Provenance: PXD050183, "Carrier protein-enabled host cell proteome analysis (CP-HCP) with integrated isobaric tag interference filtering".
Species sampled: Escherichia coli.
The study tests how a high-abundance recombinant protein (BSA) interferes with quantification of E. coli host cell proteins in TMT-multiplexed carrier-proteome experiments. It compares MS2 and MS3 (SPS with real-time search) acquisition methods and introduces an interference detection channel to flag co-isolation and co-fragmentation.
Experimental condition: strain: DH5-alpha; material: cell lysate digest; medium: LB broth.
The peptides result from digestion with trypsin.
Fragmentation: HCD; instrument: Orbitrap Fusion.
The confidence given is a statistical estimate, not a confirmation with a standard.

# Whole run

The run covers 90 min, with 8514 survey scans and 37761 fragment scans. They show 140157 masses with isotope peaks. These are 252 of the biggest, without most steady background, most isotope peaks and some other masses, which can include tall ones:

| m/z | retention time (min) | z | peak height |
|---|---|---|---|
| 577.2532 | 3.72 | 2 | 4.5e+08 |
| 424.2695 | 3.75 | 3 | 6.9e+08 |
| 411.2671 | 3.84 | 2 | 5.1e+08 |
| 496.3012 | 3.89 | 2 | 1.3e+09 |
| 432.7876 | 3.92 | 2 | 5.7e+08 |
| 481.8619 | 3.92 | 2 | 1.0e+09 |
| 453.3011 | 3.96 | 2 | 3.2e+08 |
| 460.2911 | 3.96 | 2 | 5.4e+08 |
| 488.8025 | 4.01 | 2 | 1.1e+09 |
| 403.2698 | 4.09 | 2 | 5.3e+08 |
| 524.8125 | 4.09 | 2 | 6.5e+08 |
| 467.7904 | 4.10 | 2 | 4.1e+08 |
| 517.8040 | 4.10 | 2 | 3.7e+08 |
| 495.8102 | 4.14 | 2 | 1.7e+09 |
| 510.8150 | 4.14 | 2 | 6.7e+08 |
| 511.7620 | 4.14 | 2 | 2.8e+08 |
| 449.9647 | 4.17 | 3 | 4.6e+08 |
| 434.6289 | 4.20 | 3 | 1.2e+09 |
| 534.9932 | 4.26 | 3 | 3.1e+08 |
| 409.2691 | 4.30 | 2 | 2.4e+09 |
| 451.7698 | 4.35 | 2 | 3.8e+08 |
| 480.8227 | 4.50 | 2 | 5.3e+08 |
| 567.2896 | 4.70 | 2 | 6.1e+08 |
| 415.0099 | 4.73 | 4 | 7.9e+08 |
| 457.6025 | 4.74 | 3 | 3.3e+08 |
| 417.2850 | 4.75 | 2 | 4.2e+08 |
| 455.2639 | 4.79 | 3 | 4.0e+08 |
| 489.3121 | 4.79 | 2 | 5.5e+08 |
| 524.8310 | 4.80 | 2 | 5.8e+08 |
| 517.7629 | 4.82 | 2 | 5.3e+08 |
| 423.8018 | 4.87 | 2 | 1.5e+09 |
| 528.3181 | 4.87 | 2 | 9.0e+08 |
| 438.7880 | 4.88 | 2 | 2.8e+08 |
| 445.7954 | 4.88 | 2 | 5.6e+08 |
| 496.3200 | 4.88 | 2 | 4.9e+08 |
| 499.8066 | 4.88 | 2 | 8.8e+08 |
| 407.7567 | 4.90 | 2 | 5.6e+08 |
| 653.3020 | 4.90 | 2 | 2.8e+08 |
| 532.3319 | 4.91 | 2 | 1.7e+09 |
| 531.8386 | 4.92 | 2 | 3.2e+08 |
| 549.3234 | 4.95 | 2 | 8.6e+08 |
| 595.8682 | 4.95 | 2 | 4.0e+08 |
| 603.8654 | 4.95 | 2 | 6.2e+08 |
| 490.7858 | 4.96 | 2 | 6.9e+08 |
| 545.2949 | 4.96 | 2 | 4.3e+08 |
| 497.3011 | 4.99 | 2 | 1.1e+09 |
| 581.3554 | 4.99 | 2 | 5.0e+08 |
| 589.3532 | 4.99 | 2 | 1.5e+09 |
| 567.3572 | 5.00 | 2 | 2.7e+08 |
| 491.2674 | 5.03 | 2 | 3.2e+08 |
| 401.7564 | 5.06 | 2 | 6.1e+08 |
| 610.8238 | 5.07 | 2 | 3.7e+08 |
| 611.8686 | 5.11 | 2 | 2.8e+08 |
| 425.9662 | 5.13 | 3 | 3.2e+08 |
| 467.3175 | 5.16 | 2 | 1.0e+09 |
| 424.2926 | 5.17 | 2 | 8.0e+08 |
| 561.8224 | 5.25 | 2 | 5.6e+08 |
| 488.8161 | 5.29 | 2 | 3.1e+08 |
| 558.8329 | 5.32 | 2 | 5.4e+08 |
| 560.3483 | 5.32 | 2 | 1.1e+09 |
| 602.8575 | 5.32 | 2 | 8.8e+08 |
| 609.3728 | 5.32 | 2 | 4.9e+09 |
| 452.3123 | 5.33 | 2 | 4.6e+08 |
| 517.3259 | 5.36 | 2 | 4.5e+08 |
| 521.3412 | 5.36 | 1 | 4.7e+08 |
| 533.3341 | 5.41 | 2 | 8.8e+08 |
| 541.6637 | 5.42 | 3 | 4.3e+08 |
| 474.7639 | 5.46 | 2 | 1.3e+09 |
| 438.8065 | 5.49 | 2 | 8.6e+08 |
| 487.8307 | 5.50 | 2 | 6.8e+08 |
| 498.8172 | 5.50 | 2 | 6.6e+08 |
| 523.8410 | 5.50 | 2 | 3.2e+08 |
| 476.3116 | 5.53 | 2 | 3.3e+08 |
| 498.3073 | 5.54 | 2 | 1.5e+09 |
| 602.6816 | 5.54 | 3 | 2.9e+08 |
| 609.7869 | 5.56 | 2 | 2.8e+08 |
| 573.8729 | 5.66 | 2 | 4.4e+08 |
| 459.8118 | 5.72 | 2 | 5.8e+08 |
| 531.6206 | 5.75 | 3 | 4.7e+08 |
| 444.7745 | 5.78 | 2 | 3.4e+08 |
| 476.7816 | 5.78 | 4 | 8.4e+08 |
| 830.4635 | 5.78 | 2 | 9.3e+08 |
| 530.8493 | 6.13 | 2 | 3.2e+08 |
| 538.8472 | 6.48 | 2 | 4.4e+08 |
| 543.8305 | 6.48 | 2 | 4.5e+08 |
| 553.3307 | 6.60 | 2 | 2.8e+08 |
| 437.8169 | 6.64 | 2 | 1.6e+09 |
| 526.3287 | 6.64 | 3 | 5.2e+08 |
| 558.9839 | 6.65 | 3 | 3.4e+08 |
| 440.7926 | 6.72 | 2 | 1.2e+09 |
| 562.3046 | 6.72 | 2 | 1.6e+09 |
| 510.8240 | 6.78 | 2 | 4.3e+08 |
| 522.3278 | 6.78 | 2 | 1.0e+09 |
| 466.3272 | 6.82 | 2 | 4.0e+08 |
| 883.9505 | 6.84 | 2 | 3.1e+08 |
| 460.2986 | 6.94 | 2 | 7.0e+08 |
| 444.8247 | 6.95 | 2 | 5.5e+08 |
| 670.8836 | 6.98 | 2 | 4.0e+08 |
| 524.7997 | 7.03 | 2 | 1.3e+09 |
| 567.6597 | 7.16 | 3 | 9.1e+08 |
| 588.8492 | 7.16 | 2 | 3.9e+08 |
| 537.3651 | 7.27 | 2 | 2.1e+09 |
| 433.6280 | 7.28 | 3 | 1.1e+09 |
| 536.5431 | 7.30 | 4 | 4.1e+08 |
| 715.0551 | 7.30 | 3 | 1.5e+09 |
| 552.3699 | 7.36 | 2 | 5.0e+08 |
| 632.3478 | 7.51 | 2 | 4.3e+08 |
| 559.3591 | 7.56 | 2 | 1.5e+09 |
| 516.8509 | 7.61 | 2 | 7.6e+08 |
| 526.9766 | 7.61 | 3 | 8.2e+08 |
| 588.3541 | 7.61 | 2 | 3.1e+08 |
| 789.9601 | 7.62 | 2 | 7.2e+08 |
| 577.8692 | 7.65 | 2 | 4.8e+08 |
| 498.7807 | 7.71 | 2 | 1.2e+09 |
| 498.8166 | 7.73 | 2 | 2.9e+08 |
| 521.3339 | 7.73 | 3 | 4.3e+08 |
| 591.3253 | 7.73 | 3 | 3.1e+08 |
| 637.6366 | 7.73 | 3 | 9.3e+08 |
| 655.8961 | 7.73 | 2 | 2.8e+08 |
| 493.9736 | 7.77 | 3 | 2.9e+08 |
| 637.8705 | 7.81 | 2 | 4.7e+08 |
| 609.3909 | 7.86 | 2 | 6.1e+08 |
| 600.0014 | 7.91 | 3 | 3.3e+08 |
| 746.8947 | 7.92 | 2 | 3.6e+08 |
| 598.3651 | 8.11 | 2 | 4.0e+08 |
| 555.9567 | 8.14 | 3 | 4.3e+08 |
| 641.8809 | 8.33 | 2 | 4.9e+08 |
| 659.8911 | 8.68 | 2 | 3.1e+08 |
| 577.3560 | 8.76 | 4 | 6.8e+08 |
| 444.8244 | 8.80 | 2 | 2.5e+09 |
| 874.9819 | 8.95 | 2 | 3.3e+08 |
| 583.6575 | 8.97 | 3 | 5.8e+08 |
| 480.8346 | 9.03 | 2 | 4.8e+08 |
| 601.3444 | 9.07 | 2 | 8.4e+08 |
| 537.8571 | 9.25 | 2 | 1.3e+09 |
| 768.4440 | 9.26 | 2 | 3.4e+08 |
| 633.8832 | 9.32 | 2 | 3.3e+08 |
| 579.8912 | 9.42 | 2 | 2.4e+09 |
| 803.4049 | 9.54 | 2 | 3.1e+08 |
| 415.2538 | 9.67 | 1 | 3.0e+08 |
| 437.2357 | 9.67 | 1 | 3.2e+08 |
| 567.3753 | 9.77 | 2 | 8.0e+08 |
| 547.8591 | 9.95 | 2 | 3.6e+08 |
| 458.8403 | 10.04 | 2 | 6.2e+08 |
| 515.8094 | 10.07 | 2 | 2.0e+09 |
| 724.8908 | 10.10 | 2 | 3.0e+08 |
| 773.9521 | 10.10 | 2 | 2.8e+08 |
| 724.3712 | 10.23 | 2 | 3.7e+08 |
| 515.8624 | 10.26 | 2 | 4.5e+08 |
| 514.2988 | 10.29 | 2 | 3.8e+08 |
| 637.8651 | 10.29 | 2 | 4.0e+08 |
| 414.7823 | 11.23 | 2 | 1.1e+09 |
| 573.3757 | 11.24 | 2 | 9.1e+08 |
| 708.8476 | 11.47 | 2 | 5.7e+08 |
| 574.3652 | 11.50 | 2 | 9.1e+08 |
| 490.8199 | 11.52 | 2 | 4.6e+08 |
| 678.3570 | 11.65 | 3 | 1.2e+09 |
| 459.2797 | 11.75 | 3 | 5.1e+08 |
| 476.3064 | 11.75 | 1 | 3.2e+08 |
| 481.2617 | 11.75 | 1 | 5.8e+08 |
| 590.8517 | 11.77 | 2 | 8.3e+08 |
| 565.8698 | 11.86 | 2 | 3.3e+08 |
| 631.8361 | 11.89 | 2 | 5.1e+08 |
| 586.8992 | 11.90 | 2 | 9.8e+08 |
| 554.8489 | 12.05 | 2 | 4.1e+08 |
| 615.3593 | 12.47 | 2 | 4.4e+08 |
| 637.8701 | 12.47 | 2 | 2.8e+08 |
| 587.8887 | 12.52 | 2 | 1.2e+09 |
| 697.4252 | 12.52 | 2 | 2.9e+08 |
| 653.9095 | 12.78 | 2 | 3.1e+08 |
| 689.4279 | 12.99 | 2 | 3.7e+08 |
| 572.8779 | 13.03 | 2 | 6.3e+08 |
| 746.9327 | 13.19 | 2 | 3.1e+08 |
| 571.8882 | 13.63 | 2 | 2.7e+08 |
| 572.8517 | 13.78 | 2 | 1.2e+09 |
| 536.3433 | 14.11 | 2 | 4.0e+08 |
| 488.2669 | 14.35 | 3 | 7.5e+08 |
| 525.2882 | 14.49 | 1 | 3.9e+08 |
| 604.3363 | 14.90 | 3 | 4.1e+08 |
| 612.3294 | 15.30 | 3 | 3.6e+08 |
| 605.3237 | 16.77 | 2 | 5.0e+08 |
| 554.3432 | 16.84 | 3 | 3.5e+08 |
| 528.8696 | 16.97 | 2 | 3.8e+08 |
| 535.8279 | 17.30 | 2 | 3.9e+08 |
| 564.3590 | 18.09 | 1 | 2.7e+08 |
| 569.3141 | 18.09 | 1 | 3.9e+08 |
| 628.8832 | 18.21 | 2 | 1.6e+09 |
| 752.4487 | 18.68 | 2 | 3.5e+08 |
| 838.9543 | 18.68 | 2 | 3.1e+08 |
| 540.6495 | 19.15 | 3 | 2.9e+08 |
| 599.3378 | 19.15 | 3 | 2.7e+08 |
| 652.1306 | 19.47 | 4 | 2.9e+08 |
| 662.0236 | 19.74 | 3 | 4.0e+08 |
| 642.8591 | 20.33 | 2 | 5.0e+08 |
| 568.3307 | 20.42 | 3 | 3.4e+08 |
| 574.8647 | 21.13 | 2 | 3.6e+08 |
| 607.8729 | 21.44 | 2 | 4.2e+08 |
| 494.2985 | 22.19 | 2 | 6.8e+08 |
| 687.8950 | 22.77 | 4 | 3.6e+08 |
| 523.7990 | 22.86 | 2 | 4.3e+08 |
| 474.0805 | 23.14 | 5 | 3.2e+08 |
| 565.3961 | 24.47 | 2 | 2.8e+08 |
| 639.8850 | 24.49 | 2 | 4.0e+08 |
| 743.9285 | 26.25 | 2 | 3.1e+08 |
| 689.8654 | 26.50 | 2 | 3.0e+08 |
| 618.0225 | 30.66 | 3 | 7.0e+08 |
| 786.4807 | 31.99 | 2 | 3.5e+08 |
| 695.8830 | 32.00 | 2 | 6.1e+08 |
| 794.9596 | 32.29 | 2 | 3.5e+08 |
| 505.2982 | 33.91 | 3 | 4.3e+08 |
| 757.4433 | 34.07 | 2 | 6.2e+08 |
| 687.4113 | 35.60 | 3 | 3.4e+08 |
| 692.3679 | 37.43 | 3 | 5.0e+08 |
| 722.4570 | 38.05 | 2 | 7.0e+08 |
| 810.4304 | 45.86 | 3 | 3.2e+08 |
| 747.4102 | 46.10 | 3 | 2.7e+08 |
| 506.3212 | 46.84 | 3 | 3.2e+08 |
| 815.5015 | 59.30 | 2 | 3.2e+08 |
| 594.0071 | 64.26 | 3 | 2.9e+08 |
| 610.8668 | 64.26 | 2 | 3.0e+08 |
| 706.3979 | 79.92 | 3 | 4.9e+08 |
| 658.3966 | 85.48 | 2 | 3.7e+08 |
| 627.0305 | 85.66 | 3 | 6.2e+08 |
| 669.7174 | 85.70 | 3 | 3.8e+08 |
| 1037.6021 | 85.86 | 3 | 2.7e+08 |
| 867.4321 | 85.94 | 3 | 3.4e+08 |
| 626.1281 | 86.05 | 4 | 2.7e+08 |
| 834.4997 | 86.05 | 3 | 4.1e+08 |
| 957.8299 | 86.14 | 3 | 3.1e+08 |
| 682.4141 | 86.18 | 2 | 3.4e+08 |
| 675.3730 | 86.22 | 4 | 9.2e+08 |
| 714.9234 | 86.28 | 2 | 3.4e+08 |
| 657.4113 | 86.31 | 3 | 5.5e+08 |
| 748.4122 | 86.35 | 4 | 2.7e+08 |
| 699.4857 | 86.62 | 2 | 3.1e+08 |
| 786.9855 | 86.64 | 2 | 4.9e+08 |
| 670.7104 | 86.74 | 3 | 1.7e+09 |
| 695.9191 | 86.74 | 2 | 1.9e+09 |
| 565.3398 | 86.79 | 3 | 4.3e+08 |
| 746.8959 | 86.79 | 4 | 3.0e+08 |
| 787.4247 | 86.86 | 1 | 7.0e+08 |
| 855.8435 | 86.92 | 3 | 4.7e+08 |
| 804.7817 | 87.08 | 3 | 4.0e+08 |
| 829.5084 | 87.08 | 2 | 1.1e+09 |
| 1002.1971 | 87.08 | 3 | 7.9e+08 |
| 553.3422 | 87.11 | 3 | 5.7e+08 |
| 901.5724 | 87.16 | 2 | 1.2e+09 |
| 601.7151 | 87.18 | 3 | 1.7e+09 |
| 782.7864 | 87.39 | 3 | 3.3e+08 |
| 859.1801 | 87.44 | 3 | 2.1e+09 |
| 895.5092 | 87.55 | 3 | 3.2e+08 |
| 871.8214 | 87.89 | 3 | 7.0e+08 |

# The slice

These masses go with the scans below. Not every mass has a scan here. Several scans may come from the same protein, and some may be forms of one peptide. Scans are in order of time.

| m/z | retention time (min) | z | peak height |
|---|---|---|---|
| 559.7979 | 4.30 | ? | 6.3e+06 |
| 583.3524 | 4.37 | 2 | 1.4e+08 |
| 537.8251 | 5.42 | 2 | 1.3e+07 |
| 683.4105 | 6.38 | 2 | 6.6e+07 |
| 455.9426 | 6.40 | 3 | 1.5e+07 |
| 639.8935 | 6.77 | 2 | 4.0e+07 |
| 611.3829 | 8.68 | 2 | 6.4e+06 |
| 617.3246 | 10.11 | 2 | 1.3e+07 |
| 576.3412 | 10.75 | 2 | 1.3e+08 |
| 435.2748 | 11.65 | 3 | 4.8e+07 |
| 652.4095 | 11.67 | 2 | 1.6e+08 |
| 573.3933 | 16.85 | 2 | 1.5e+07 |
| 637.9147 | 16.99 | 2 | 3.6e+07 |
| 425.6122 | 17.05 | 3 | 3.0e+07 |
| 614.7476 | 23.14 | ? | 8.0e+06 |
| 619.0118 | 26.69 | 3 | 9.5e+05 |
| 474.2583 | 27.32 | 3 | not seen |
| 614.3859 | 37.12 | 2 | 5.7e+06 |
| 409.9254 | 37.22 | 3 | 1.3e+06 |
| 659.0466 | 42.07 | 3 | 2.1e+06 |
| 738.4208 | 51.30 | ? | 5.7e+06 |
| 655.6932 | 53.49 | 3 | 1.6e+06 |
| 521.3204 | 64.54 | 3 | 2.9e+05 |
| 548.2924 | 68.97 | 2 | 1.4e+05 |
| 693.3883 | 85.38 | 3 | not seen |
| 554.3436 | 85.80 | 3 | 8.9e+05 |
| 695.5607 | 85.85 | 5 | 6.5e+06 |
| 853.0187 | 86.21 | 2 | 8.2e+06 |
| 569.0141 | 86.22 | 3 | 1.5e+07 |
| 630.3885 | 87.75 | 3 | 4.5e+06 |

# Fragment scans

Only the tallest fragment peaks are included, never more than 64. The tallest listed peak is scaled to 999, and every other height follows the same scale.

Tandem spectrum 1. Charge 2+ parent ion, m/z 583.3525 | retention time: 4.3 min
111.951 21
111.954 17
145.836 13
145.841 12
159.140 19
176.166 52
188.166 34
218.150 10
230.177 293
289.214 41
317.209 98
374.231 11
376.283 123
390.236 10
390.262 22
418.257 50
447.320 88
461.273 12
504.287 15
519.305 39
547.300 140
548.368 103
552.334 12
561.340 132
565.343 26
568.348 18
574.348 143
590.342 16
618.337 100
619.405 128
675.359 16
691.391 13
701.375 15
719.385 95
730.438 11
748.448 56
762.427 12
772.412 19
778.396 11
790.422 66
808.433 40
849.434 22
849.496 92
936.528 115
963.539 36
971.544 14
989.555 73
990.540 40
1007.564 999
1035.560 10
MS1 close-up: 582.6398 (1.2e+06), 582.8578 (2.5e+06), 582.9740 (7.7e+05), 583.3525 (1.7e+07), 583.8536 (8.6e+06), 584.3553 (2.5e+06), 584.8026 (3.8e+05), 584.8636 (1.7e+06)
Leading candidate: (tmt)-STEATAK(tmt)
Match probability: 0.99
Next best: none found
Matched peaks: a1 (289.214); b1 (317.209); y1 (376.283); a2 (390.262); b2 (418.257); y2 (447.320); a3 (519.305); b3 (547.300); y3 (548.368); p-H2O++ (574.348); a4 (590.342); b4 (618.337); y4 (619.405); a5 (691.391); b5-H2O (701.375); b5 (719.385); y5-H2O (730.438); y5 (748.448); a6 (762.427); b6-H2O (772.412); b6 (790.422); y6 (849.496)

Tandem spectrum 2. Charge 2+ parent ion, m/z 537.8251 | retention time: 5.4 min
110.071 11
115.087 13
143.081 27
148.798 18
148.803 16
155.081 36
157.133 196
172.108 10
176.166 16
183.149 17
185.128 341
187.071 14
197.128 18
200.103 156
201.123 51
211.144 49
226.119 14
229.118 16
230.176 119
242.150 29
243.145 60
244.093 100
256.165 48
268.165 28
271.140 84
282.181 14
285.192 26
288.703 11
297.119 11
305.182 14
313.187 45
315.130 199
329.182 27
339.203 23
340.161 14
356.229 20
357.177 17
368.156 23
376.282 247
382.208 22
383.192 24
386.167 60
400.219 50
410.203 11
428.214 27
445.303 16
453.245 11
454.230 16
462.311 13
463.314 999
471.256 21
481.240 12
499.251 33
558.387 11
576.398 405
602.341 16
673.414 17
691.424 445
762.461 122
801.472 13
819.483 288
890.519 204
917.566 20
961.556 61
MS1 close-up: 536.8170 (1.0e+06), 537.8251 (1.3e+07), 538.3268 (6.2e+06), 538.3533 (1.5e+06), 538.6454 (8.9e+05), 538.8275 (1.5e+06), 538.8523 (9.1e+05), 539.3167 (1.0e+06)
Leading candidate: IAAGADISK(tmt)
Match probability: 0.99
Next best: none found
Matched peaks: int(AA-CO) (115.087); int(AA) (143.081); a2 (157.133); b2 (185.128); int(AD) (187.071); int(AAG) (200.103); int(IS) (201.123); int(DI) (229.118); int(GAD) (244.093); b3 (256.165); int(AAGA) (271.140); a4 (285.192); b4 (313.187); int(AGAD) (315.130); int(GADI) (357.177); y1 (376.282); y2-H2O (445.303); y2 (463.314); a6 (471.256); b6-H2O (481.240); b6 (499.251); y3-H2O (558.387); y3 (576.398); y4-H2O (673.414); y4 (691.424); y5 (762.461); y6-H2O (801.472); y6 (819.483); y7 (890.519); y8 (961.556)

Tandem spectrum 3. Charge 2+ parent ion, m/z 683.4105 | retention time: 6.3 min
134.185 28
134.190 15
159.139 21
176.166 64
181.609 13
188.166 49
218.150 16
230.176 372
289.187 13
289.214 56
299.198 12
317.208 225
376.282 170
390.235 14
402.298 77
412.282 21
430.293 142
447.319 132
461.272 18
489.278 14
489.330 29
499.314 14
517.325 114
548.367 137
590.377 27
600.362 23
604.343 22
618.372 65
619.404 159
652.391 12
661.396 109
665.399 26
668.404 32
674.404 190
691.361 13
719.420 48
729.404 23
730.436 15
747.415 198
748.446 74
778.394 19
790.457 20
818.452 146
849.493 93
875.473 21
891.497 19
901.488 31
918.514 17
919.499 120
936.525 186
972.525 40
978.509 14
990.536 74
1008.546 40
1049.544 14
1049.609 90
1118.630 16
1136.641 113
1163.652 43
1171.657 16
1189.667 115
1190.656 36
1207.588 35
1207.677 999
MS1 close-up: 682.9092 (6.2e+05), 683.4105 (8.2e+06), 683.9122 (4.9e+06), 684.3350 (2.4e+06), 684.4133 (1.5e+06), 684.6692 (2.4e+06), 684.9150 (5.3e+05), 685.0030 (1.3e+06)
Relative to scan 1, this peptide measures about 200.12 Da heavier. Recurring here: scan 1's b1, y1, y2, y3, y4, y5 and y6. Moved by the same mass: that scan's b2 to 618.372 (b4 here), b3 to 747.415 (b5 here), b4 to 818.452 (b6 here), b5 to 919.499 (b7 here), b6 to 990.536 (b8 here).
Leading candidate: (tmt)-SLSTEATAK(tmt)
Match probability: 0.99
Next best: none found
Matched peaks: a1 (289.214); b1 (317.208); y1 (376.282); a2 (402.298); b2-H2O (412.282); b2 (430.293); y2 (447.319); a3 (489.330); b3-H2O (499.314); b3 (517.325); y3 (548.367); a4 (590.377); b4-H2O (600.362); b4 (618.372); y4 (619.404); p-H2O++ (674.404); a5 (719.420); b5-H2O (729.404); y5-H2O (730.436); b5 (747.415); y5 (748.446); a6 (790.457); b6 (818.452); y6 (849.493); b7-H2O (901.488); y7-H2O (918.514); b7 (919.499); y7 (936.525); b8-H2O (972.525); b8 (990.536); y8 (1049.609)

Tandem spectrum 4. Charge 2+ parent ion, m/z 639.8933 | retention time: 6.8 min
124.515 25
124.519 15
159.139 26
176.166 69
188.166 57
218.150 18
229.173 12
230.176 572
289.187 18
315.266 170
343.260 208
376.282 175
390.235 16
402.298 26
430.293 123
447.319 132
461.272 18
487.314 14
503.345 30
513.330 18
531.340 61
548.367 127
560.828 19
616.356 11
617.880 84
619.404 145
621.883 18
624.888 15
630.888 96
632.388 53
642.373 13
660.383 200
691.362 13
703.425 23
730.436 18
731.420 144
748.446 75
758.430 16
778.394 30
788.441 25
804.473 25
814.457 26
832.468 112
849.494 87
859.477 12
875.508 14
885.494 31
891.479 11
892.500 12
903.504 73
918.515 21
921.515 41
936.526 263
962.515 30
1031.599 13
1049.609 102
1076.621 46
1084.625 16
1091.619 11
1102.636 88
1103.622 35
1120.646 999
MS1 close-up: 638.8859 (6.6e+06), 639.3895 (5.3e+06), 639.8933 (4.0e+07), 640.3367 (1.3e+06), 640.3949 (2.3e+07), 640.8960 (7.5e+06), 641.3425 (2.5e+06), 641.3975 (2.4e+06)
Relative to scan 3, this peptide measures about 87.03 Da lighter. Shared peaks include that scan's y1, y2, y3, y4, y5, y6 and y7. Moved by the same mass: that scan's b2 to 343.260 (b1 here), b3 to 430.293 (b2 here), b4 to 531.340 (b3 here), b5 to 660.383 (b4 here), b6 to 731.420 (b5 here).
Leading candidate: (tmt)-LSTEATAK(tmt)
Match probability: 0.99
Next best: none found
Matched peaks: a1 (315.266); b1 (343.260); y1 (376.282); a2 (402.298); b2 (430.293); y2 (447.319); a3 (503.345); b3-H2O (513.330); b3 (531.340); y3 (548.367); y4 (619.404); p-H2O++ (630.888); a4 (632.388); b4-H2O (642.373); b4 (660.383); a5 (703.425); y5-H2O (730.436); b5 (731.420); y5 (748.446); a6 (804.473); b6-H2O (814.457); b6 (832.468); y6 (849.494); a7 (875.508); b7-H2O (885.494); b7 (903.504); y7-H2O (918.515); y7 (936.526)

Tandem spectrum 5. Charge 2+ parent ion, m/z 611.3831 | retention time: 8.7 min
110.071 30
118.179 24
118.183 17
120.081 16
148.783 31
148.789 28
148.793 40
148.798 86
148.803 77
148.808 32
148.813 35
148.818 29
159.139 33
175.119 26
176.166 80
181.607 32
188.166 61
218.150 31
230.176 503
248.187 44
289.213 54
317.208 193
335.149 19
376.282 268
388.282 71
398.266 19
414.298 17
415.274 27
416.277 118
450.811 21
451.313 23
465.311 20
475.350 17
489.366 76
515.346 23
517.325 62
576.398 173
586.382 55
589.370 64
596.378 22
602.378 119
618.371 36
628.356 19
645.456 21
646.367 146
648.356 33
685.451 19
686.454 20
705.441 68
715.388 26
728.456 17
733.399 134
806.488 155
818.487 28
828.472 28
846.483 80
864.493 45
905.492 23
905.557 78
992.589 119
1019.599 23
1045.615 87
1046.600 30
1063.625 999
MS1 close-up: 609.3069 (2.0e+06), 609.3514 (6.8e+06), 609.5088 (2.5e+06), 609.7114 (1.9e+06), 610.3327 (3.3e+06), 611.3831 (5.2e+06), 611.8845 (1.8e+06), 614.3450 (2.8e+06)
Leading candidate: (tmt)-SVTESLK(tmt)
Match probability: 0.99
Next best: none found
Matched peaks: a1 (289.213); b1 (317.208); y1 (376.282); a2 (388.282); b2-H2O (398.266); b2 (416.277); y2 (489.366); b3 (517.325); y3 (576.398); p-H2O++ (602.378); a4 (618.371); b4-H2O (628.356); b4 (646.367); y4 (705.441); b5-H2O (715.388); b5 (733.399); y5 (806.488); a6 (818.487); b6-H2O (828.472); b6 (846.483); y6 (905.557)

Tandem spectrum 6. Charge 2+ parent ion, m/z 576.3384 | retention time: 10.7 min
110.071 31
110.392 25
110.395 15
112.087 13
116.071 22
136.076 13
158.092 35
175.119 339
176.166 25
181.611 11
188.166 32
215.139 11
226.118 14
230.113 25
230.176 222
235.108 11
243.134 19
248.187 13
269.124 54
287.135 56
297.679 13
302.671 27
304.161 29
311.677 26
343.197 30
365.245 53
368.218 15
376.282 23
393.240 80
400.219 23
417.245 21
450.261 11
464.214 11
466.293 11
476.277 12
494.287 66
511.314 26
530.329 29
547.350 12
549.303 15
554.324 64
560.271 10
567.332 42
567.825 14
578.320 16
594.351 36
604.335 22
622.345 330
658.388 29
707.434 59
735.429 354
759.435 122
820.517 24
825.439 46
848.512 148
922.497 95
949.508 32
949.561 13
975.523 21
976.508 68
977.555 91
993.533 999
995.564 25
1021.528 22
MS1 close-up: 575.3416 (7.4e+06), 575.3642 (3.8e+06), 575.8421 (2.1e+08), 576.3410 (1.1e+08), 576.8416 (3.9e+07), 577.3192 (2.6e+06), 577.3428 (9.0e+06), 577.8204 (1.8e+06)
Leading candidate: (tmt)-YTQLIER
Match probability: 0.99
Next best: none found
Matched peaks: immonium R-NH3 (112.087); immonium Y (136.076); y1-NH3 (158.092); y1 (175.119); int(IE-CO) (215.139); int(TQ) (230.113); int(IE) (243.134); y2-NH3 (287.135); y2 (304.161); int(TQL) (343.197); a1 (365.245); b1 (393.240); y3-NH3 (400.219); y3 (417.245); a2 (466.293); b2-H2O (476.277); b2 (494.287); y4 (530.329); p-H2O++ (567.332); p-NH3++ (567.825); a3 (594.351); b3-H2O (604.335); b3 (622.345); y5 (658.388); a4 (707.434); b4 (735.429); y6 (759.435); a5 (820.517); b5 (848.512); a6 (949.561); b6 (977.555)

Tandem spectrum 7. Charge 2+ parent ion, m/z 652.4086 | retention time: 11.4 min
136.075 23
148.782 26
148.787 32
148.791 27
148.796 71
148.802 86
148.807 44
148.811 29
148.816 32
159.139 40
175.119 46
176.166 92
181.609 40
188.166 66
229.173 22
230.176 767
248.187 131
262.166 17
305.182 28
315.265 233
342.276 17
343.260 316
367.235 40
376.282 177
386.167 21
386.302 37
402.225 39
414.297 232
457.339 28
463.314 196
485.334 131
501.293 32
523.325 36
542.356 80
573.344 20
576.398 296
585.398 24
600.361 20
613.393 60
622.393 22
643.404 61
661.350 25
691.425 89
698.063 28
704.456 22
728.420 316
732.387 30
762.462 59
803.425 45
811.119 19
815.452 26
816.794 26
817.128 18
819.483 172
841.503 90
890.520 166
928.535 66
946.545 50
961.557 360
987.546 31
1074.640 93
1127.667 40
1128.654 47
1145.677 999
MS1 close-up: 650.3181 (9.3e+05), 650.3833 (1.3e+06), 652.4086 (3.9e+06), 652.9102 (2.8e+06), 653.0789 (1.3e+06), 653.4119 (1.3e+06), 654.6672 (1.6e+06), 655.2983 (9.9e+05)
Against scan 2, this peptide measures about 229.17 Da heavier. Shared peaks include scan 2's y1, y2, y3, y4, y5, y6, y7 and y8. Moved by the same mass: scan 2's b2 to 414.297, b3 to 485.334, b4 to 542.356, b6 to 728.420.
Leading candidate: (tmt)-IAAGADISK(tmt)
Match probability: 0.99
Next best: none found
Matched peaks: a1 (315.265); b1 (343.260); y1 (376.282); a2 (386.302); b2 (414.297); a3 (457.339); y2 (463.314); b3 (485.334); b4 (542.356); y3 (576.398); a5 (585.398); b5 (613.393); p-H2O++ (643.404); y4 (691.425); b6 (728.420); y5 (762.462); y6 (819.483); b7 (841.503); y7 (890.520); b8 (928.535); y8 (961.557)

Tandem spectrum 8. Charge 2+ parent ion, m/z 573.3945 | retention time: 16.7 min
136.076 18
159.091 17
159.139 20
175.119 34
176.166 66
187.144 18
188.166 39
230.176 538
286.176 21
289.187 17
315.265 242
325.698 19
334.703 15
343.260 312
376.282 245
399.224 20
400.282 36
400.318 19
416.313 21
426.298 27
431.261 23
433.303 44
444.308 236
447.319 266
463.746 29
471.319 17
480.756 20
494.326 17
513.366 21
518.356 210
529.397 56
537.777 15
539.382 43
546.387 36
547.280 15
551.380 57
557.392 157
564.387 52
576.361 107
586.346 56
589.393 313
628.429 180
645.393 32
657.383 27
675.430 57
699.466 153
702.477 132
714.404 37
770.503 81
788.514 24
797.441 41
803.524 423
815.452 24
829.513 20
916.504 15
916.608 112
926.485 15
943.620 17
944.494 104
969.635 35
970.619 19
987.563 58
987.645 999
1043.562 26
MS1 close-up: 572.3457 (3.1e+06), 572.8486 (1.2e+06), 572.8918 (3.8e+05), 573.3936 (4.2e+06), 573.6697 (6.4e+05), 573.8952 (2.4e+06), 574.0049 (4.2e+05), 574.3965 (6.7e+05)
Leading candidate: (tmt)-ITIAAAK(tmt)
Match probability: 0.99
Next best: none found
Matched peaks: a1 (315.265); b1 (343.260); y1 (376.282); a2 (416.313); b2-H2O (426.298); b2 (444.308); y2 (447.319); y3 (518.356); a3 (529.397); b3-H2O (539.382); b3 (557.392); p-H2O++ (564.387); y4 (589.393); b4 (628.429); b5 (699.466); y5 (702.477); b6 (770.503); y6 (803.524)

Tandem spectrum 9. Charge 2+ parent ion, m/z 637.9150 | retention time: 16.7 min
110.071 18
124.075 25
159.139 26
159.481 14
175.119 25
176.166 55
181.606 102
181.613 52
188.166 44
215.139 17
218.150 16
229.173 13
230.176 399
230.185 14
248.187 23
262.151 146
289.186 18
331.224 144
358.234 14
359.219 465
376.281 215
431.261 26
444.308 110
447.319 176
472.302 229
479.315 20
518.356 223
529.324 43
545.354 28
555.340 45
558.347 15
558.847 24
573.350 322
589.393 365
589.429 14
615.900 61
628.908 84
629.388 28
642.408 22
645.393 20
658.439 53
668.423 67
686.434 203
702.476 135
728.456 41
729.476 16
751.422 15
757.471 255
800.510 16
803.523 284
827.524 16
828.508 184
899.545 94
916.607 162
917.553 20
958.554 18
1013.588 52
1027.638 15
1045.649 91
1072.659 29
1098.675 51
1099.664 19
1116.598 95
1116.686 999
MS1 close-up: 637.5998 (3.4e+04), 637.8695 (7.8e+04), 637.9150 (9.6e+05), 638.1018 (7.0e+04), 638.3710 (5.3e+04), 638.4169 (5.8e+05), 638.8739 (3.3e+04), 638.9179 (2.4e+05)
Relative to scan 8, this peptide measures about 129.04 Da heavier. Shared peaks include scan 8's y1, y2, y3, y4, y5 and y6. Moved by the same mass: that scan's b1 to 472.302 (b2 here), b2 to 573.350 (b3 here), b3 to 686.434 (b4 here), b4 to 757.471 (b5 here), b5 to 828.508 (b6 here).
Leading candidate: (tmt)-EITIAAAK(tmt)
Match probability: 0.99
Next best: none found
Matched peaks: int(IT) (215.139); a1 (331.224); b1 (359.219); y1 (376.281); a2 (444.308); y2 (447.319); b2 (472.302); y3 (518.356); a3 (545.354); b3-H2O (555.340); b3 (573.350); y4 (589.393); p-H2O++ (628.908); a4 (658.439); b4-H2O (668.423); b4 (686.434); y5 (702.476); a5 (729.476); b5 (757.471); a6 (800.510); y6 (803.523); b6 (828.508); b7 (899.545); y7 (916.607)

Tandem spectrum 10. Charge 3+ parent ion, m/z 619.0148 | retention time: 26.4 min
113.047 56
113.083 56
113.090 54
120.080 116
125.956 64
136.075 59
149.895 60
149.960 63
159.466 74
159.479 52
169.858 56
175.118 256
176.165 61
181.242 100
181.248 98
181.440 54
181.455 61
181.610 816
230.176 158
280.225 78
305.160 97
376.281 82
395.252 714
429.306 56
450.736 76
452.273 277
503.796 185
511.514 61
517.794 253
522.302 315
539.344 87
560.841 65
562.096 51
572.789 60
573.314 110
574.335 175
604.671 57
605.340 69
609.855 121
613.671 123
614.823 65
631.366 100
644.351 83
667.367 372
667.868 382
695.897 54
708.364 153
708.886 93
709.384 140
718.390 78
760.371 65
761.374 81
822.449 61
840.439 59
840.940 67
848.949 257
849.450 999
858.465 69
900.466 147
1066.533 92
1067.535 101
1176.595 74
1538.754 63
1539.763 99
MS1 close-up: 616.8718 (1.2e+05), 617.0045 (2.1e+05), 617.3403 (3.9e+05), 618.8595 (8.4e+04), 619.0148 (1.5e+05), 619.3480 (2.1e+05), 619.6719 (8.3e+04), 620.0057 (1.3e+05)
Leading candidate: (tmt)-K(tmt)SDNMIADTVFR
Match probability: 0.99
Next best: none found
Matched peaks: immonium F (120.080); y1 (175.118); y2-NH3 (305.160); b3++ (395.252); b4++ (452.273); b5++ (517.794); y4 (522.302); b6++ (574.335); b7++ (609.855); b8++ (667.367); b8++ M+1 (667.868); y6 (708.364); b9-H2O++ (708.886); b9-NH3++ (709.384); b11++ (840.940); y9 (1066.533); y9 M+1 (1067.535)

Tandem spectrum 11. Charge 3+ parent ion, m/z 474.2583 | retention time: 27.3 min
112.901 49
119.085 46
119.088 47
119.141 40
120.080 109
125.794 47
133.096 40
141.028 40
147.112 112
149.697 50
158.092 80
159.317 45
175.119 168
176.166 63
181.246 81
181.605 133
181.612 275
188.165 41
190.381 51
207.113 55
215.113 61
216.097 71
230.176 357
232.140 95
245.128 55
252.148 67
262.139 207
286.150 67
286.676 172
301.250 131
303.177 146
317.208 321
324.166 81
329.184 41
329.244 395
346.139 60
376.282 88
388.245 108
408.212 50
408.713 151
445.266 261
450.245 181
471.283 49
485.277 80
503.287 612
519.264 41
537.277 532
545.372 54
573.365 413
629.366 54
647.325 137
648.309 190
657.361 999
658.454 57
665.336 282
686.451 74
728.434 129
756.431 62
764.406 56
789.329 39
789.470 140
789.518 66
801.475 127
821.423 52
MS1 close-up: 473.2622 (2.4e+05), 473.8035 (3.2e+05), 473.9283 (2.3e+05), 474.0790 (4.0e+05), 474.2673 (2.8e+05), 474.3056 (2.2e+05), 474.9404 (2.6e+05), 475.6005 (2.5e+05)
Leading candidate: (tmt)-SWPGVQSFAGR
Match probability: 0.99
Next best: none found
Matched peaks: immonium F (120.080); y1-NH3 (158.092); y1 (175.119); y2-NH3 (215.113); int(QS) (216.097); y2 (232.140); y3-NH3 (286.150); y3 (303.177); y6-H2O++ (324.166); y4 (450.245); b2-H2O (485.277); b2 (503.287); y5-H2O (519.264); y5 (537.277); y6-H2O (647.325); y6-NH3 (648.309); b4 (657.361); y6 (665.336); b5 (756.431); y7 (764.406); y8 (821.423)

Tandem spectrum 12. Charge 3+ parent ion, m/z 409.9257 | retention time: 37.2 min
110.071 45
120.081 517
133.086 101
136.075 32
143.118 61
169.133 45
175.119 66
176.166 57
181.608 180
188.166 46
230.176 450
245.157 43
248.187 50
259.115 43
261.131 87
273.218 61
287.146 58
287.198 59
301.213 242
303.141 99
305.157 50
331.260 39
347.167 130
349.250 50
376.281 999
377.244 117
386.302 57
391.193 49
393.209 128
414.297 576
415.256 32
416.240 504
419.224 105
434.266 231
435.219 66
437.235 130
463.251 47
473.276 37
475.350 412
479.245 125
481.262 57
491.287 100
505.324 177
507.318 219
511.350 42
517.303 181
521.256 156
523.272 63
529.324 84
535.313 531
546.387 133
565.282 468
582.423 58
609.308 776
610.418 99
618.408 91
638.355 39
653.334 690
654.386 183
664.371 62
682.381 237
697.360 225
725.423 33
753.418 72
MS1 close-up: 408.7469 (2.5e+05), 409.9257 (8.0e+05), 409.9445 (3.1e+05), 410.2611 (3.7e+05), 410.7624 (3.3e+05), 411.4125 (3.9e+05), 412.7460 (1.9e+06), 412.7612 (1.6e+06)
Leading candidate: (tmt)-FGTFAVK(tmt)
Match probability: 0.99
Next best: none found
Matched peaks: immonium F (120.081); a1 (349.250); y1 (376.281); b1 (377.244); b2 (434.266); y2 (475.350); a3 (507.318); b3-H2O (517.303); b3 (535.313); y3 (546.387); a4 (654.386); b4-H2O (664.371); b4 (682.381); a5 (725.423); b5 (753.418)

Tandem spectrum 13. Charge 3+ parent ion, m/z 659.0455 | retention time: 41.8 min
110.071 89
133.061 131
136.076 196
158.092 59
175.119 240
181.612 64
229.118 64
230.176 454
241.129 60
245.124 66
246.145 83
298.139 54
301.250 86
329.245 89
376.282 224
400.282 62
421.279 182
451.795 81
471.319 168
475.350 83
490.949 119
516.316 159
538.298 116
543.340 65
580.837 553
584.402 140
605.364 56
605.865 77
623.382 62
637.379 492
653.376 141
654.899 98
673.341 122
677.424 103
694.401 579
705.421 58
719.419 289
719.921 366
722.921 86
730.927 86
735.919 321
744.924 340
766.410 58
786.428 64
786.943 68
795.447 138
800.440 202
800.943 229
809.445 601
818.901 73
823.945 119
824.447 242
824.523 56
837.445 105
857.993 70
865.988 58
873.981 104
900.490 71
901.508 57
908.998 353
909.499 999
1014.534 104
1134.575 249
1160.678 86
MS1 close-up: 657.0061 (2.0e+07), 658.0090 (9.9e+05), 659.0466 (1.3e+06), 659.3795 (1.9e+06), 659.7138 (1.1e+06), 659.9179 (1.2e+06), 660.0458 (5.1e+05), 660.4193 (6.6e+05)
Leading candidate: (tmt)-VAAITRPAEAVEYISR
Match probability: 0.99
Next best: none found
Matched peaks: immonium Y (136.076); y1-NH3 (158.092); y1 (175.119); y2-NH3 (245.124); int(PAE) (298.139); a1 (301.250); b1 (329.245); b2 (400.282); b6++ (421.279); b3 (471.319); y4 (538.298); b4 (584.402); b10++ (605.364); b10++ M+1 (605.865); p-NH3+++ (653.376); b11++ (654.899); b12++ (719.419); b12++ M+1 (719.921); y6 (766.410); b13++ (800.943); y15++ (823.945); b6-NH3 (824.523); y7 (837.445); y10 (1134.575)

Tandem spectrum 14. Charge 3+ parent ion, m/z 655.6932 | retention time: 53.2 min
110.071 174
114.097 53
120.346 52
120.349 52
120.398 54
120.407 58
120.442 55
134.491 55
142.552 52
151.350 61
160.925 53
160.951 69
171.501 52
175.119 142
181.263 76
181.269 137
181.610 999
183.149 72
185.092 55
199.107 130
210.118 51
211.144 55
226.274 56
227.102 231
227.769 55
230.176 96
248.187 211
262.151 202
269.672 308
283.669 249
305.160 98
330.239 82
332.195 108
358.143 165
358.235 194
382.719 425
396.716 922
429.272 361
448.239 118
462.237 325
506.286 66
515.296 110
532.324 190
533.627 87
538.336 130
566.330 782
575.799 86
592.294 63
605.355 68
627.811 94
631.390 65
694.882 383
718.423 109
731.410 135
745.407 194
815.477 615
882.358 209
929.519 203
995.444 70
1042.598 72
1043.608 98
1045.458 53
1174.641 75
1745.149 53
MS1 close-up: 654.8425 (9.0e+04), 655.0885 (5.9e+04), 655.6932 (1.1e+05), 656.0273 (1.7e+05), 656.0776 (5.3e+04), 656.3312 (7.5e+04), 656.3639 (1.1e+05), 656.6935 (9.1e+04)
Leading candidate: (tmt)-QAHPEMLNPSVPLFR
Match probability: 0.99
Next best: none found
Matched peaks: immonium H (110.071); y1 (175.119); int(PL-CO) (183.149); int(PS) (185.092); int(PE-CO) (199.107); int(PL) (211.144); int(PE) (227.102); b3++ (283.669); y2-NH3 (305.160); a1 (330.239); b4++ (332.195); int(PEM) (358.143); b1 (358.235); b5++ (396.716); b2 (429.272); b6++ (462.237); y4-NH3 (515.296); y4 (532.324); a3 (538.336); b3 (566.330); b8++ (575.799); y5 (631.390); y6 (718.423); y7 (815.477); y8 (929.519); y9 (1042.598)

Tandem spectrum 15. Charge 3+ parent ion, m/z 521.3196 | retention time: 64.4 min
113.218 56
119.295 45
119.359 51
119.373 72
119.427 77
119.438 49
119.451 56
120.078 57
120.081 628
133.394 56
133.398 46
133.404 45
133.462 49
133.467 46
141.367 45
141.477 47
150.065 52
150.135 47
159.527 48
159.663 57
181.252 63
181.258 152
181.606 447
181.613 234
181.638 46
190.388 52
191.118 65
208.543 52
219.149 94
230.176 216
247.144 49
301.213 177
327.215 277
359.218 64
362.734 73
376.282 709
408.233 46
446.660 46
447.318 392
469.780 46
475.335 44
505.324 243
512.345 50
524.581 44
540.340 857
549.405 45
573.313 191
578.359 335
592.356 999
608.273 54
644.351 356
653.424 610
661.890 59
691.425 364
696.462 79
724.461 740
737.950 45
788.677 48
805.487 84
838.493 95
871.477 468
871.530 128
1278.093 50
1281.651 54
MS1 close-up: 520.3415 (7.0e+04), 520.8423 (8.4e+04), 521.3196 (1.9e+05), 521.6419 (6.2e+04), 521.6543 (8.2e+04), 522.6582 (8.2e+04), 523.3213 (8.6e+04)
Leading candidate: (tmt)-APAALAFVSEK(tmt)
Match probability: 0.99
Next best: none found
Matched peaks: immonium F (120.081); int(FV) (247.144); b1 (301.213); y1 (376.282); y2 (505.324); a4 (512.345); b4 (540.340); y3 (592.356); b5 (653.424); y4 (691.425); b6 (724.461); y5 (838.493); b7 (871.530)

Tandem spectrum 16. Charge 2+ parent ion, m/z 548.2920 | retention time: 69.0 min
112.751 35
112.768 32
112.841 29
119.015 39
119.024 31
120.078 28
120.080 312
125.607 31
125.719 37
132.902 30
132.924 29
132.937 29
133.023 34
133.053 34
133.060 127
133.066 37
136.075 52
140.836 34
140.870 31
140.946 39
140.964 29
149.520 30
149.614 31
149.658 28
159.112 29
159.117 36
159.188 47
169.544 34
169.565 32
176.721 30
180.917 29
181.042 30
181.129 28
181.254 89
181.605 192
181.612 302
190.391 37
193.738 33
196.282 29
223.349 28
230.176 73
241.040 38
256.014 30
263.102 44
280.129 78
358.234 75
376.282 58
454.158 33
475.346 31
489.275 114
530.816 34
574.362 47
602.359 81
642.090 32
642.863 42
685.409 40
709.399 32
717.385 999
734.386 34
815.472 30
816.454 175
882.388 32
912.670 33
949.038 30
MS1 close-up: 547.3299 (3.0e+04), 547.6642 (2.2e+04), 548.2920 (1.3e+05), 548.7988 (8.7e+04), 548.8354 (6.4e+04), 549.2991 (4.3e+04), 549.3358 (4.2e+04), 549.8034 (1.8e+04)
Leading candidate: (tmt)-GAMLDVFN
Match probability: 0.98
Next best: none found
Matched peaks: immonium F (120.080); y1 (133.060); y2-NH3 (263.102); y2 (280.129); b2 (358.234); b3 (489.275); a4 (574.362); b4 (602.359); b5 (717.385); b6 (816.454)

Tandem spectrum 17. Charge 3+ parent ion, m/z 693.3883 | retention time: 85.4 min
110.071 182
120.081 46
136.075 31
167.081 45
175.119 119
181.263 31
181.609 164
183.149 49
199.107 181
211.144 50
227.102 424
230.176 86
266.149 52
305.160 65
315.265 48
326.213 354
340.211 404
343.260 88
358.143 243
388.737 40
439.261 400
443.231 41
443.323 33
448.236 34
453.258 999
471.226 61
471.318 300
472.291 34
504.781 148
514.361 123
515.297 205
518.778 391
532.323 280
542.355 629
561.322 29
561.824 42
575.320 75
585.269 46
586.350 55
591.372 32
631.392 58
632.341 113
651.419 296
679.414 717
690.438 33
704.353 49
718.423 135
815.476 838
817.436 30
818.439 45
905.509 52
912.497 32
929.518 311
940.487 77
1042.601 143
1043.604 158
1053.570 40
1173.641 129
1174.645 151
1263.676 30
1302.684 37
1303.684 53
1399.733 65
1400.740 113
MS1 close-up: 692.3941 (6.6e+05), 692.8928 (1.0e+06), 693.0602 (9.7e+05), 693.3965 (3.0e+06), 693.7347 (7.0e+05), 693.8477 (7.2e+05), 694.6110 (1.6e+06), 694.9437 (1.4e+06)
Against scan 14, this peptide measures about 113.09 Da heavier. The peaks in common include scan 14's y1, y4, y5, y6, y7, y8 and y9. Shifted by that mass, divided by the ion's charge: that scan's b1 to 471.318 (b2 here), b2 to 542.355 (b3 here), b3 to 679.414 (b4 here), b3++ to 340.211 (b4++ here), b4++ to 388.737 (b5++ here).
Leading candidate: (tmt)-LQAHPEMLNPSVPLFR
Match probability: 0.99
Next best: none found
Matched peaks: immonium H (110.071); immonium F (120.081); y1 (175.119); int(PL-CO) (183.149); int(PE-CO) (199.107); int(PL) (211.144); int(PE) (227.102); y2-NH3 (305.160); a1 (315.265); b4++ (340.211); b1 (343.260); int(PEM) (358.143); b5++ (388.737); a2 (443.323); b6++ (453.258); int(PEML) (471.226); b2 (471.318); a3 (514.361); y4-NH3 (515.297); b7++ (518.778); y4 (532.323); b3 (542.355); b8++ (575.320); int(PEMLN) (585.269); y5 (631.392); b9++ (632.341); a4 (651.419); b4 (679.414); y6 (718.423); y7 (815.476); b6 (905.509); y8-NH3 (912.497); y8 (929.518); y9 (1042.601); y9 M+1 (1043.604); y10 (1173.641); y10 M+1 (1174.645); b9 (1263.676); y11 (1302.684); y11 M+1 (1303.684); y12 (1399.733)

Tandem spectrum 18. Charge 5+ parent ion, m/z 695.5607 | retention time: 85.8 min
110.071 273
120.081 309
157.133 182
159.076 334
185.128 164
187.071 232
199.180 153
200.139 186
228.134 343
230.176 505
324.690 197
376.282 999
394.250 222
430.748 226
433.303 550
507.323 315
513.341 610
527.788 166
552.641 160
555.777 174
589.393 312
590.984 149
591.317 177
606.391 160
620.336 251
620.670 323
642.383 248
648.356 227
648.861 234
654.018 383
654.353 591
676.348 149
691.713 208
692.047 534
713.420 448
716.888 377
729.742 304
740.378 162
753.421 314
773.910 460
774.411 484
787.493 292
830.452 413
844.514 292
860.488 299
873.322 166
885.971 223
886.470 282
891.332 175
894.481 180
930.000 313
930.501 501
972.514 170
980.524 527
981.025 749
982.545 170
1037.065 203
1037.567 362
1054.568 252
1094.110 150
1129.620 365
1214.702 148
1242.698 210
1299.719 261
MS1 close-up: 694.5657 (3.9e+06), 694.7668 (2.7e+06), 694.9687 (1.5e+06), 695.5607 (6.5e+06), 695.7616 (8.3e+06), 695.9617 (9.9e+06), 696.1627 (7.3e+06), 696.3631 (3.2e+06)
Leading candidate: DANDTGSTEVQVALLTAQINHLQGHFAEHK(tmt)
Match probability: 0.99
Next best: none found
Matched peaks: immonium H (110.071); immonium F (120.081); int(AL-CO) (157.133); a2 (159.076); int(AL) (185.128); b2 (187.071); int(VQ-CO) (200.139); int(VQ) (228.134); y1 (376.282); y5++ (430.748); y2 (513.341); y7++ (527.788); y14+++ (620.336); y14+++ M+1 (620.670); y3 (642.383); y9++ (648.356); y9++ M+1 (648.861); y15+++ (654.018); y15+++ M+1 (654.353); y16+++ (691.713); y4 (713.420); y10++ (716.888); y11++ (773.910); y11++ M+1 (774.411); y12++ (830.452); y5 (860.488); b9-H2O (873.322); y13-NH3++ (885.971); y13-NH3++ M+1 (886.470); b9 (891.332); y13++ (894.481); y14++ (930.000); y14++ M+1 (930.501); y15++ (980.524); y15++ M+1 (981.025); y16++ (1037.065); y16++ M+1 (1037.567); y7 (1054.568); y20++ (1242.698)

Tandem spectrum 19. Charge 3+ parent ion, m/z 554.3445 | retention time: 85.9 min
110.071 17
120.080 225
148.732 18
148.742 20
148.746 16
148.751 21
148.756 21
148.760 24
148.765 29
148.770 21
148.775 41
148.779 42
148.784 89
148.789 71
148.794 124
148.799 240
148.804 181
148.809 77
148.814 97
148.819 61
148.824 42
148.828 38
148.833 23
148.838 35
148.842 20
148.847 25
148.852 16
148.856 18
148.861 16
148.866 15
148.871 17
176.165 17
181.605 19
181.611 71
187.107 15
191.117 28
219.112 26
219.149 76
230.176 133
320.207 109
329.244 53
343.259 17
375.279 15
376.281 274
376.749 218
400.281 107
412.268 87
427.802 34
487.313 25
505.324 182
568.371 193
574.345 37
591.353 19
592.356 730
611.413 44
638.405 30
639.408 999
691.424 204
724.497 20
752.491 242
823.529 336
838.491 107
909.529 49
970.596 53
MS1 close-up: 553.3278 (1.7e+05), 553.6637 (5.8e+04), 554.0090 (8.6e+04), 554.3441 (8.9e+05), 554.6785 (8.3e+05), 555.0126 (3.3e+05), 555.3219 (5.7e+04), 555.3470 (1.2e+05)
Relative to scan 15, the neutral mass is about 99.07 Da heavier. The peaks in common include that scan's y1, y2, y3, y4 and y5. Shifted by that mass: that scan's b1 to 400.281 (b2 here), b4 to 639.408 (b5 here), b5 to 752.491 (b6 here), b6 to 823.529 (b7 here), b7 to 970.596 (b8 here).
Leading candidate: (tmt)-VAPAALAFVSEK(tmt)
Match probability: 0.99
Next best: none found
Matched peaks: immonium F (120.080); int(VS) (187.107); int(AF-CO) (191.117); int(AF) (219.112); b1 (329.244); y1 (376.281); b2 (400.281); y2-H2O (487.313); y2 (505.324); b4 (568.371); y3-H2O (574.345); y3 (592.356); a5 (611.413); b5 (639.408); y4 (691.424); a6 (724.497); b6 (752.491); b7 (823.529); y5 (838.491); y6 (909.529); b8 (970.596)

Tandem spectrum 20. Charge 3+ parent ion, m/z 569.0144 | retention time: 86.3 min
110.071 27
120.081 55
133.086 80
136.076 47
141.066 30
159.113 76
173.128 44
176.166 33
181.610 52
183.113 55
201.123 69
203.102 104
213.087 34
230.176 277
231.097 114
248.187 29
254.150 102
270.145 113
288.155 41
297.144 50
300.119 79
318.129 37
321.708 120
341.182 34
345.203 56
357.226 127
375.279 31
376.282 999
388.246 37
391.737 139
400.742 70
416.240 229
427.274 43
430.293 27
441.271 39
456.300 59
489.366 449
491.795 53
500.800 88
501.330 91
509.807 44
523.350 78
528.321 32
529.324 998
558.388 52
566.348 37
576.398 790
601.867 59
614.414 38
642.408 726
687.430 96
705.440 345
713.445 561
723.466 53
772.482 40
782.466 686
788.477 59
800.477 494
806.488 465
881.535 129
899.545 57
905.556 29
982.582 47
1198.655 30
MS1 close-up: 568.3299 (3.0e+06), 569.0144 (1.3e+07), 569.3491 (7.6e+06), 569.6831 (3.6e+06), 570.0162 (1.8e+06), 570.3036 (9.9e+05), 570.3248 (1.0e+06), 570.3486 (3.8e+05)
Relative to scan 5, this peptide measures about 483.27 Da heavier. Recurring here: that scan's y1, y2, y3, y4, y5 and y6. Moved by the same mass: that scan's b1 to 800.477 (b6 here), b2 to 899.545 (b7 here).
Leading candidate: (tmt)-DAIIASVTESLK(tmt)
Match probability: 0.99
Next best: none found
Matched peaks: int(VT-CO) (173.128); int(VT-H2O) (183.113); int(VT) (201.123); int(TE-CO) (203.102); int(TE-H2O) (213.087); int(TE) (231.097); b1 (345.203); y1 (376.282); a2 (388.246); b2 (416.240); y2 (489.366); a3 (501.330); b3 (529.324); y3-H2O (558.388); y3 (576.398); a4 (614.414); b4 (642.408); y4-H2O (687.430); y4 (705.440); b5 (713.445); a6 (772.482); b6-H2O (782.466); y5-H2O (788.477); b6 (800.477); y5 (806.488); b7-H2O (881.535); b7 (899.545); y6 (905.556); b8-H2O (982.582); b10-H2O (1198.655)

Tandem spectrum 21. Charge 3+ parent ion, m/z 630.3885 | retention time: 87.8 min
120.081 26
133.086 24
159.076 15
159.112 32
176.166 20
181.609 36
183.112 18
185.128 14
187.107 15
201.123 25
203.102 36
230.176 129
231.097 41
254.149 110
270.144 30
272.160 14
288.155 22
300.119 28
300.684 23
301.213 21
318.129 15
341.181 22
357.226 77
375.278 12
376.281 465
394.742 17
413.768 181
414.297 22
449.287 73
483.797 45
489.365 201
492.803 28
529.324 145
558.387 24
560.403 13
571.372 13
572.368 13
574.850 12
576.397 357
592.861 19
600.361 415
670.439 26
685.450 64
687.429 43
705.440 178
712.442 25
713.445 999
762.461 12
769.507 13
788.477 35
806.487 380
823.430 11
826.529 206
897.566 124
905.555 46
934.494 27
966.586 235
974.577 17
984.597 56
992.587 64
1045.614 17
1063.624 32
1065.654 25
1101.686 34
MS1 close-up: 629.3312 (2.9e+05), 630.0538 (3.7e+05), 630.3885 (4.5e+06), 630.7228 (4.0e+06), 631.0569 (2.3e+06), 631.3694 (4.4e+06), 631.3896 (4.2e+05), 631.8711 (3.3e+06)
Against scan 20, this peptide measures about 184.12 Da heavier. Recurring here: scan 20's y1, y2, y3, y4, y5 and y6. Moved by the same mass: that scan's b1 to 529.324 (b3 here), b2 to 600.361 (b4 here), b3 to 713.445 (b5 here), b4 to 826.529 (b6 here), b5 to 897.566 (b7 here).
Leading candidate: (tmt)-ALDAIIASVTESLK(tmt)
Match probability: 0.99
Next best: none found
Matched peaks: int(AS) (159.076); int(SV-CO) (159.112); int(VT-H2O) (183.112); int(AI) (185.128); int(SV) (187.107); int(VT) (201.123); int(TE-CO) (203.102); int(TE) (231.097); int(IAS-H2O) (254.149); int(SVT-H2O) (270.144); int(IAS) (272.160); int(SVT) (288.155); int(TES-H2O) (300.119); b1 (301.213); int(TES) (318.129); y1 (376.281); y5-H2O++ (394.742); b2 (414.297); y2 (489.365); b3 (529.324); y3-H2O (558.387); a4 (572.368); y3 (576.397); b4 (600.361); a5 (685.450); y4-H2O (687.429); y4 (705.440); b5 (713.445); y5-H2O (788.477); y5 (806.487); b6 (826.529); b7 (897.566); y6 (905.555); b8-H2O (966.586); y7-H2O (974.577); b8 (984.597); y7 (992.587); y8-H2O (1045.614); y8 (1063.624); b9-H2O (1065.654)

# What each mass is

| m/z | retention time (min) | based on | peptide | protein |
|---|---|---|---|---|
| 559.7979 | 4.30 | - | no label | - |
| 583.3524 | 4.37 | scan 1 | (tmt)-STEATAK(tmt) | rpsO |
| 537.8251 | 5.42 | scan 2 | IAAGADISK(tmt) | hupB |
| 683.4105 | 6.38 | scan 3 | (tmt)-SLSTEATAK(tmt) | rpsO |
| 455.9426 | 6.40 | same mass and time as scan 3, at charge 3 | (tmt)-SLSTEATAK(tmt) | rpsO |
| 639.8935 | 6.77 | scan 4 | (tmt)-LSTEATAK(tmt) | rpsO |
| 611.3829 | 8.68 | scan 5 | (tmt)-SVTESLK(tmt) | hupB |
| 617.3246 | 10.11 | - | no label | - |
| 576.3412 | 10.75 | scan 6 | (tmt)-YTQLIER | rpsO |
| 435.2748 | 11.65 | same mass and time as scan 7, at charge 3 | (tmt)-IAAGADISK(tmt) | hupB |
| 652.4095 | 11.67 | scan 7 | (tmt)-IAAGADISK(tmt) | hupB |
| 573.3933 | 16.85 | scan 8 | (tmt)-ITIAAAK(tmt) | hupB |
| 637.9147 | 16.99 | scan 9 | (tmt)-EITIAAAK(tmt) | hupB |
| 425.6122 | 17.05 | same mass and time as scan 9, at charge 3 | (tmt)-EITIAAAK(tmt) | hupB |
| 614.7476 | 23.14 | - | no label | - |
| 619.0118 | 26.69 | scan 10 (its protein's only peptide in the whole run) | (tmt)-K(tmt)SDNMIADTVFR | dacB (rests on one peptide) |
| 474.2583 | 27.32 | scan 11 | (tmt)-SWPGVQSFAGR | ghrA |
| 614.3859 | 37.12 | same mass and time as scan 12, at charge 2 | (tmt)-FGTFAVK(tmt) | hupB |
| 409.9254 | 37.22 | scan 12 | (tmt)-FGTFAVK(tmt) | hupB |
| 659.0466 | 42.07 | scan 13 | (tmt)-VAAITRPAEAVEYISR | ghrA |
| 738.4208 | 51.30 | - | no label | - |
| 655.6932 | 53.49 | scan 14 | (tmt)-QAHPEMLNPSVPLFR | ghrA |
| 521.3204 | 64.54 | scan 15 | (tmt)-APAALAFVSEK(tmt) | paaX |
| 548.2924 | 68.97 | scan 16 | (tmt)-GAMLDVFN | ghrA |
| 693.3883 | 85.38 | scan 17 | (tmt)-LQAHPEMLNPSVPLFR | ghrA |
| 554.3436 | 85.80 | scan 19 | (tmt)-VAPAALAFVSEK(tmt) | paaX |
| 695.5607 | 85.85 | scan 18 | DANDTGSTEVQVALLTAQINHLQGHFAEHK(tmt) | rpsO |
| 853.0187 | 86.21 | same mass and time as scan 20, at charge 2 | (tmt)-DAIIASVTESLK(tmt) | hupB |
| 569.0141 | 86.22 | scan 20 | (tmt)-DAIIASVTESLK(tmt) | hupB |
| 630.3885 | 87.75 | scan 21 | (tmt)-ALDAIIASVTESLK(tmt) | hupB |

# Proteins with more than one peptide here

- Scans 1, 3, 4, 6 and 18: 5 peptides of Small ribosomal subunit protein uS15 (rpsO, P0ADZ4). These scans cover residues 2-10, 18-47 and 78-84 of its 89 residues.
- Scans 2, 5, 7, 8, 9, 12, 20 and 21: 7 peptides of DNA-binding protein HU-beta (hupB, P0ACF6). These scans cover residues 10-18, 24-37, 47-53 and 68-75 of its 90 residues.
- Scans 11, 13, 14, 16 and 17: 5 peptides of Glyoxylate/hydroxypyruvate reductase A (ghrA, P75913). These scans cover residues 74-89, 171-181, 247-254 and 276-291 of its 312 residues.
- Scans 15 and 19: 2 peptides of Transcriptional repressor PaaX (paaX, P76086). These scans cover residues 271-282 of its 316 residues.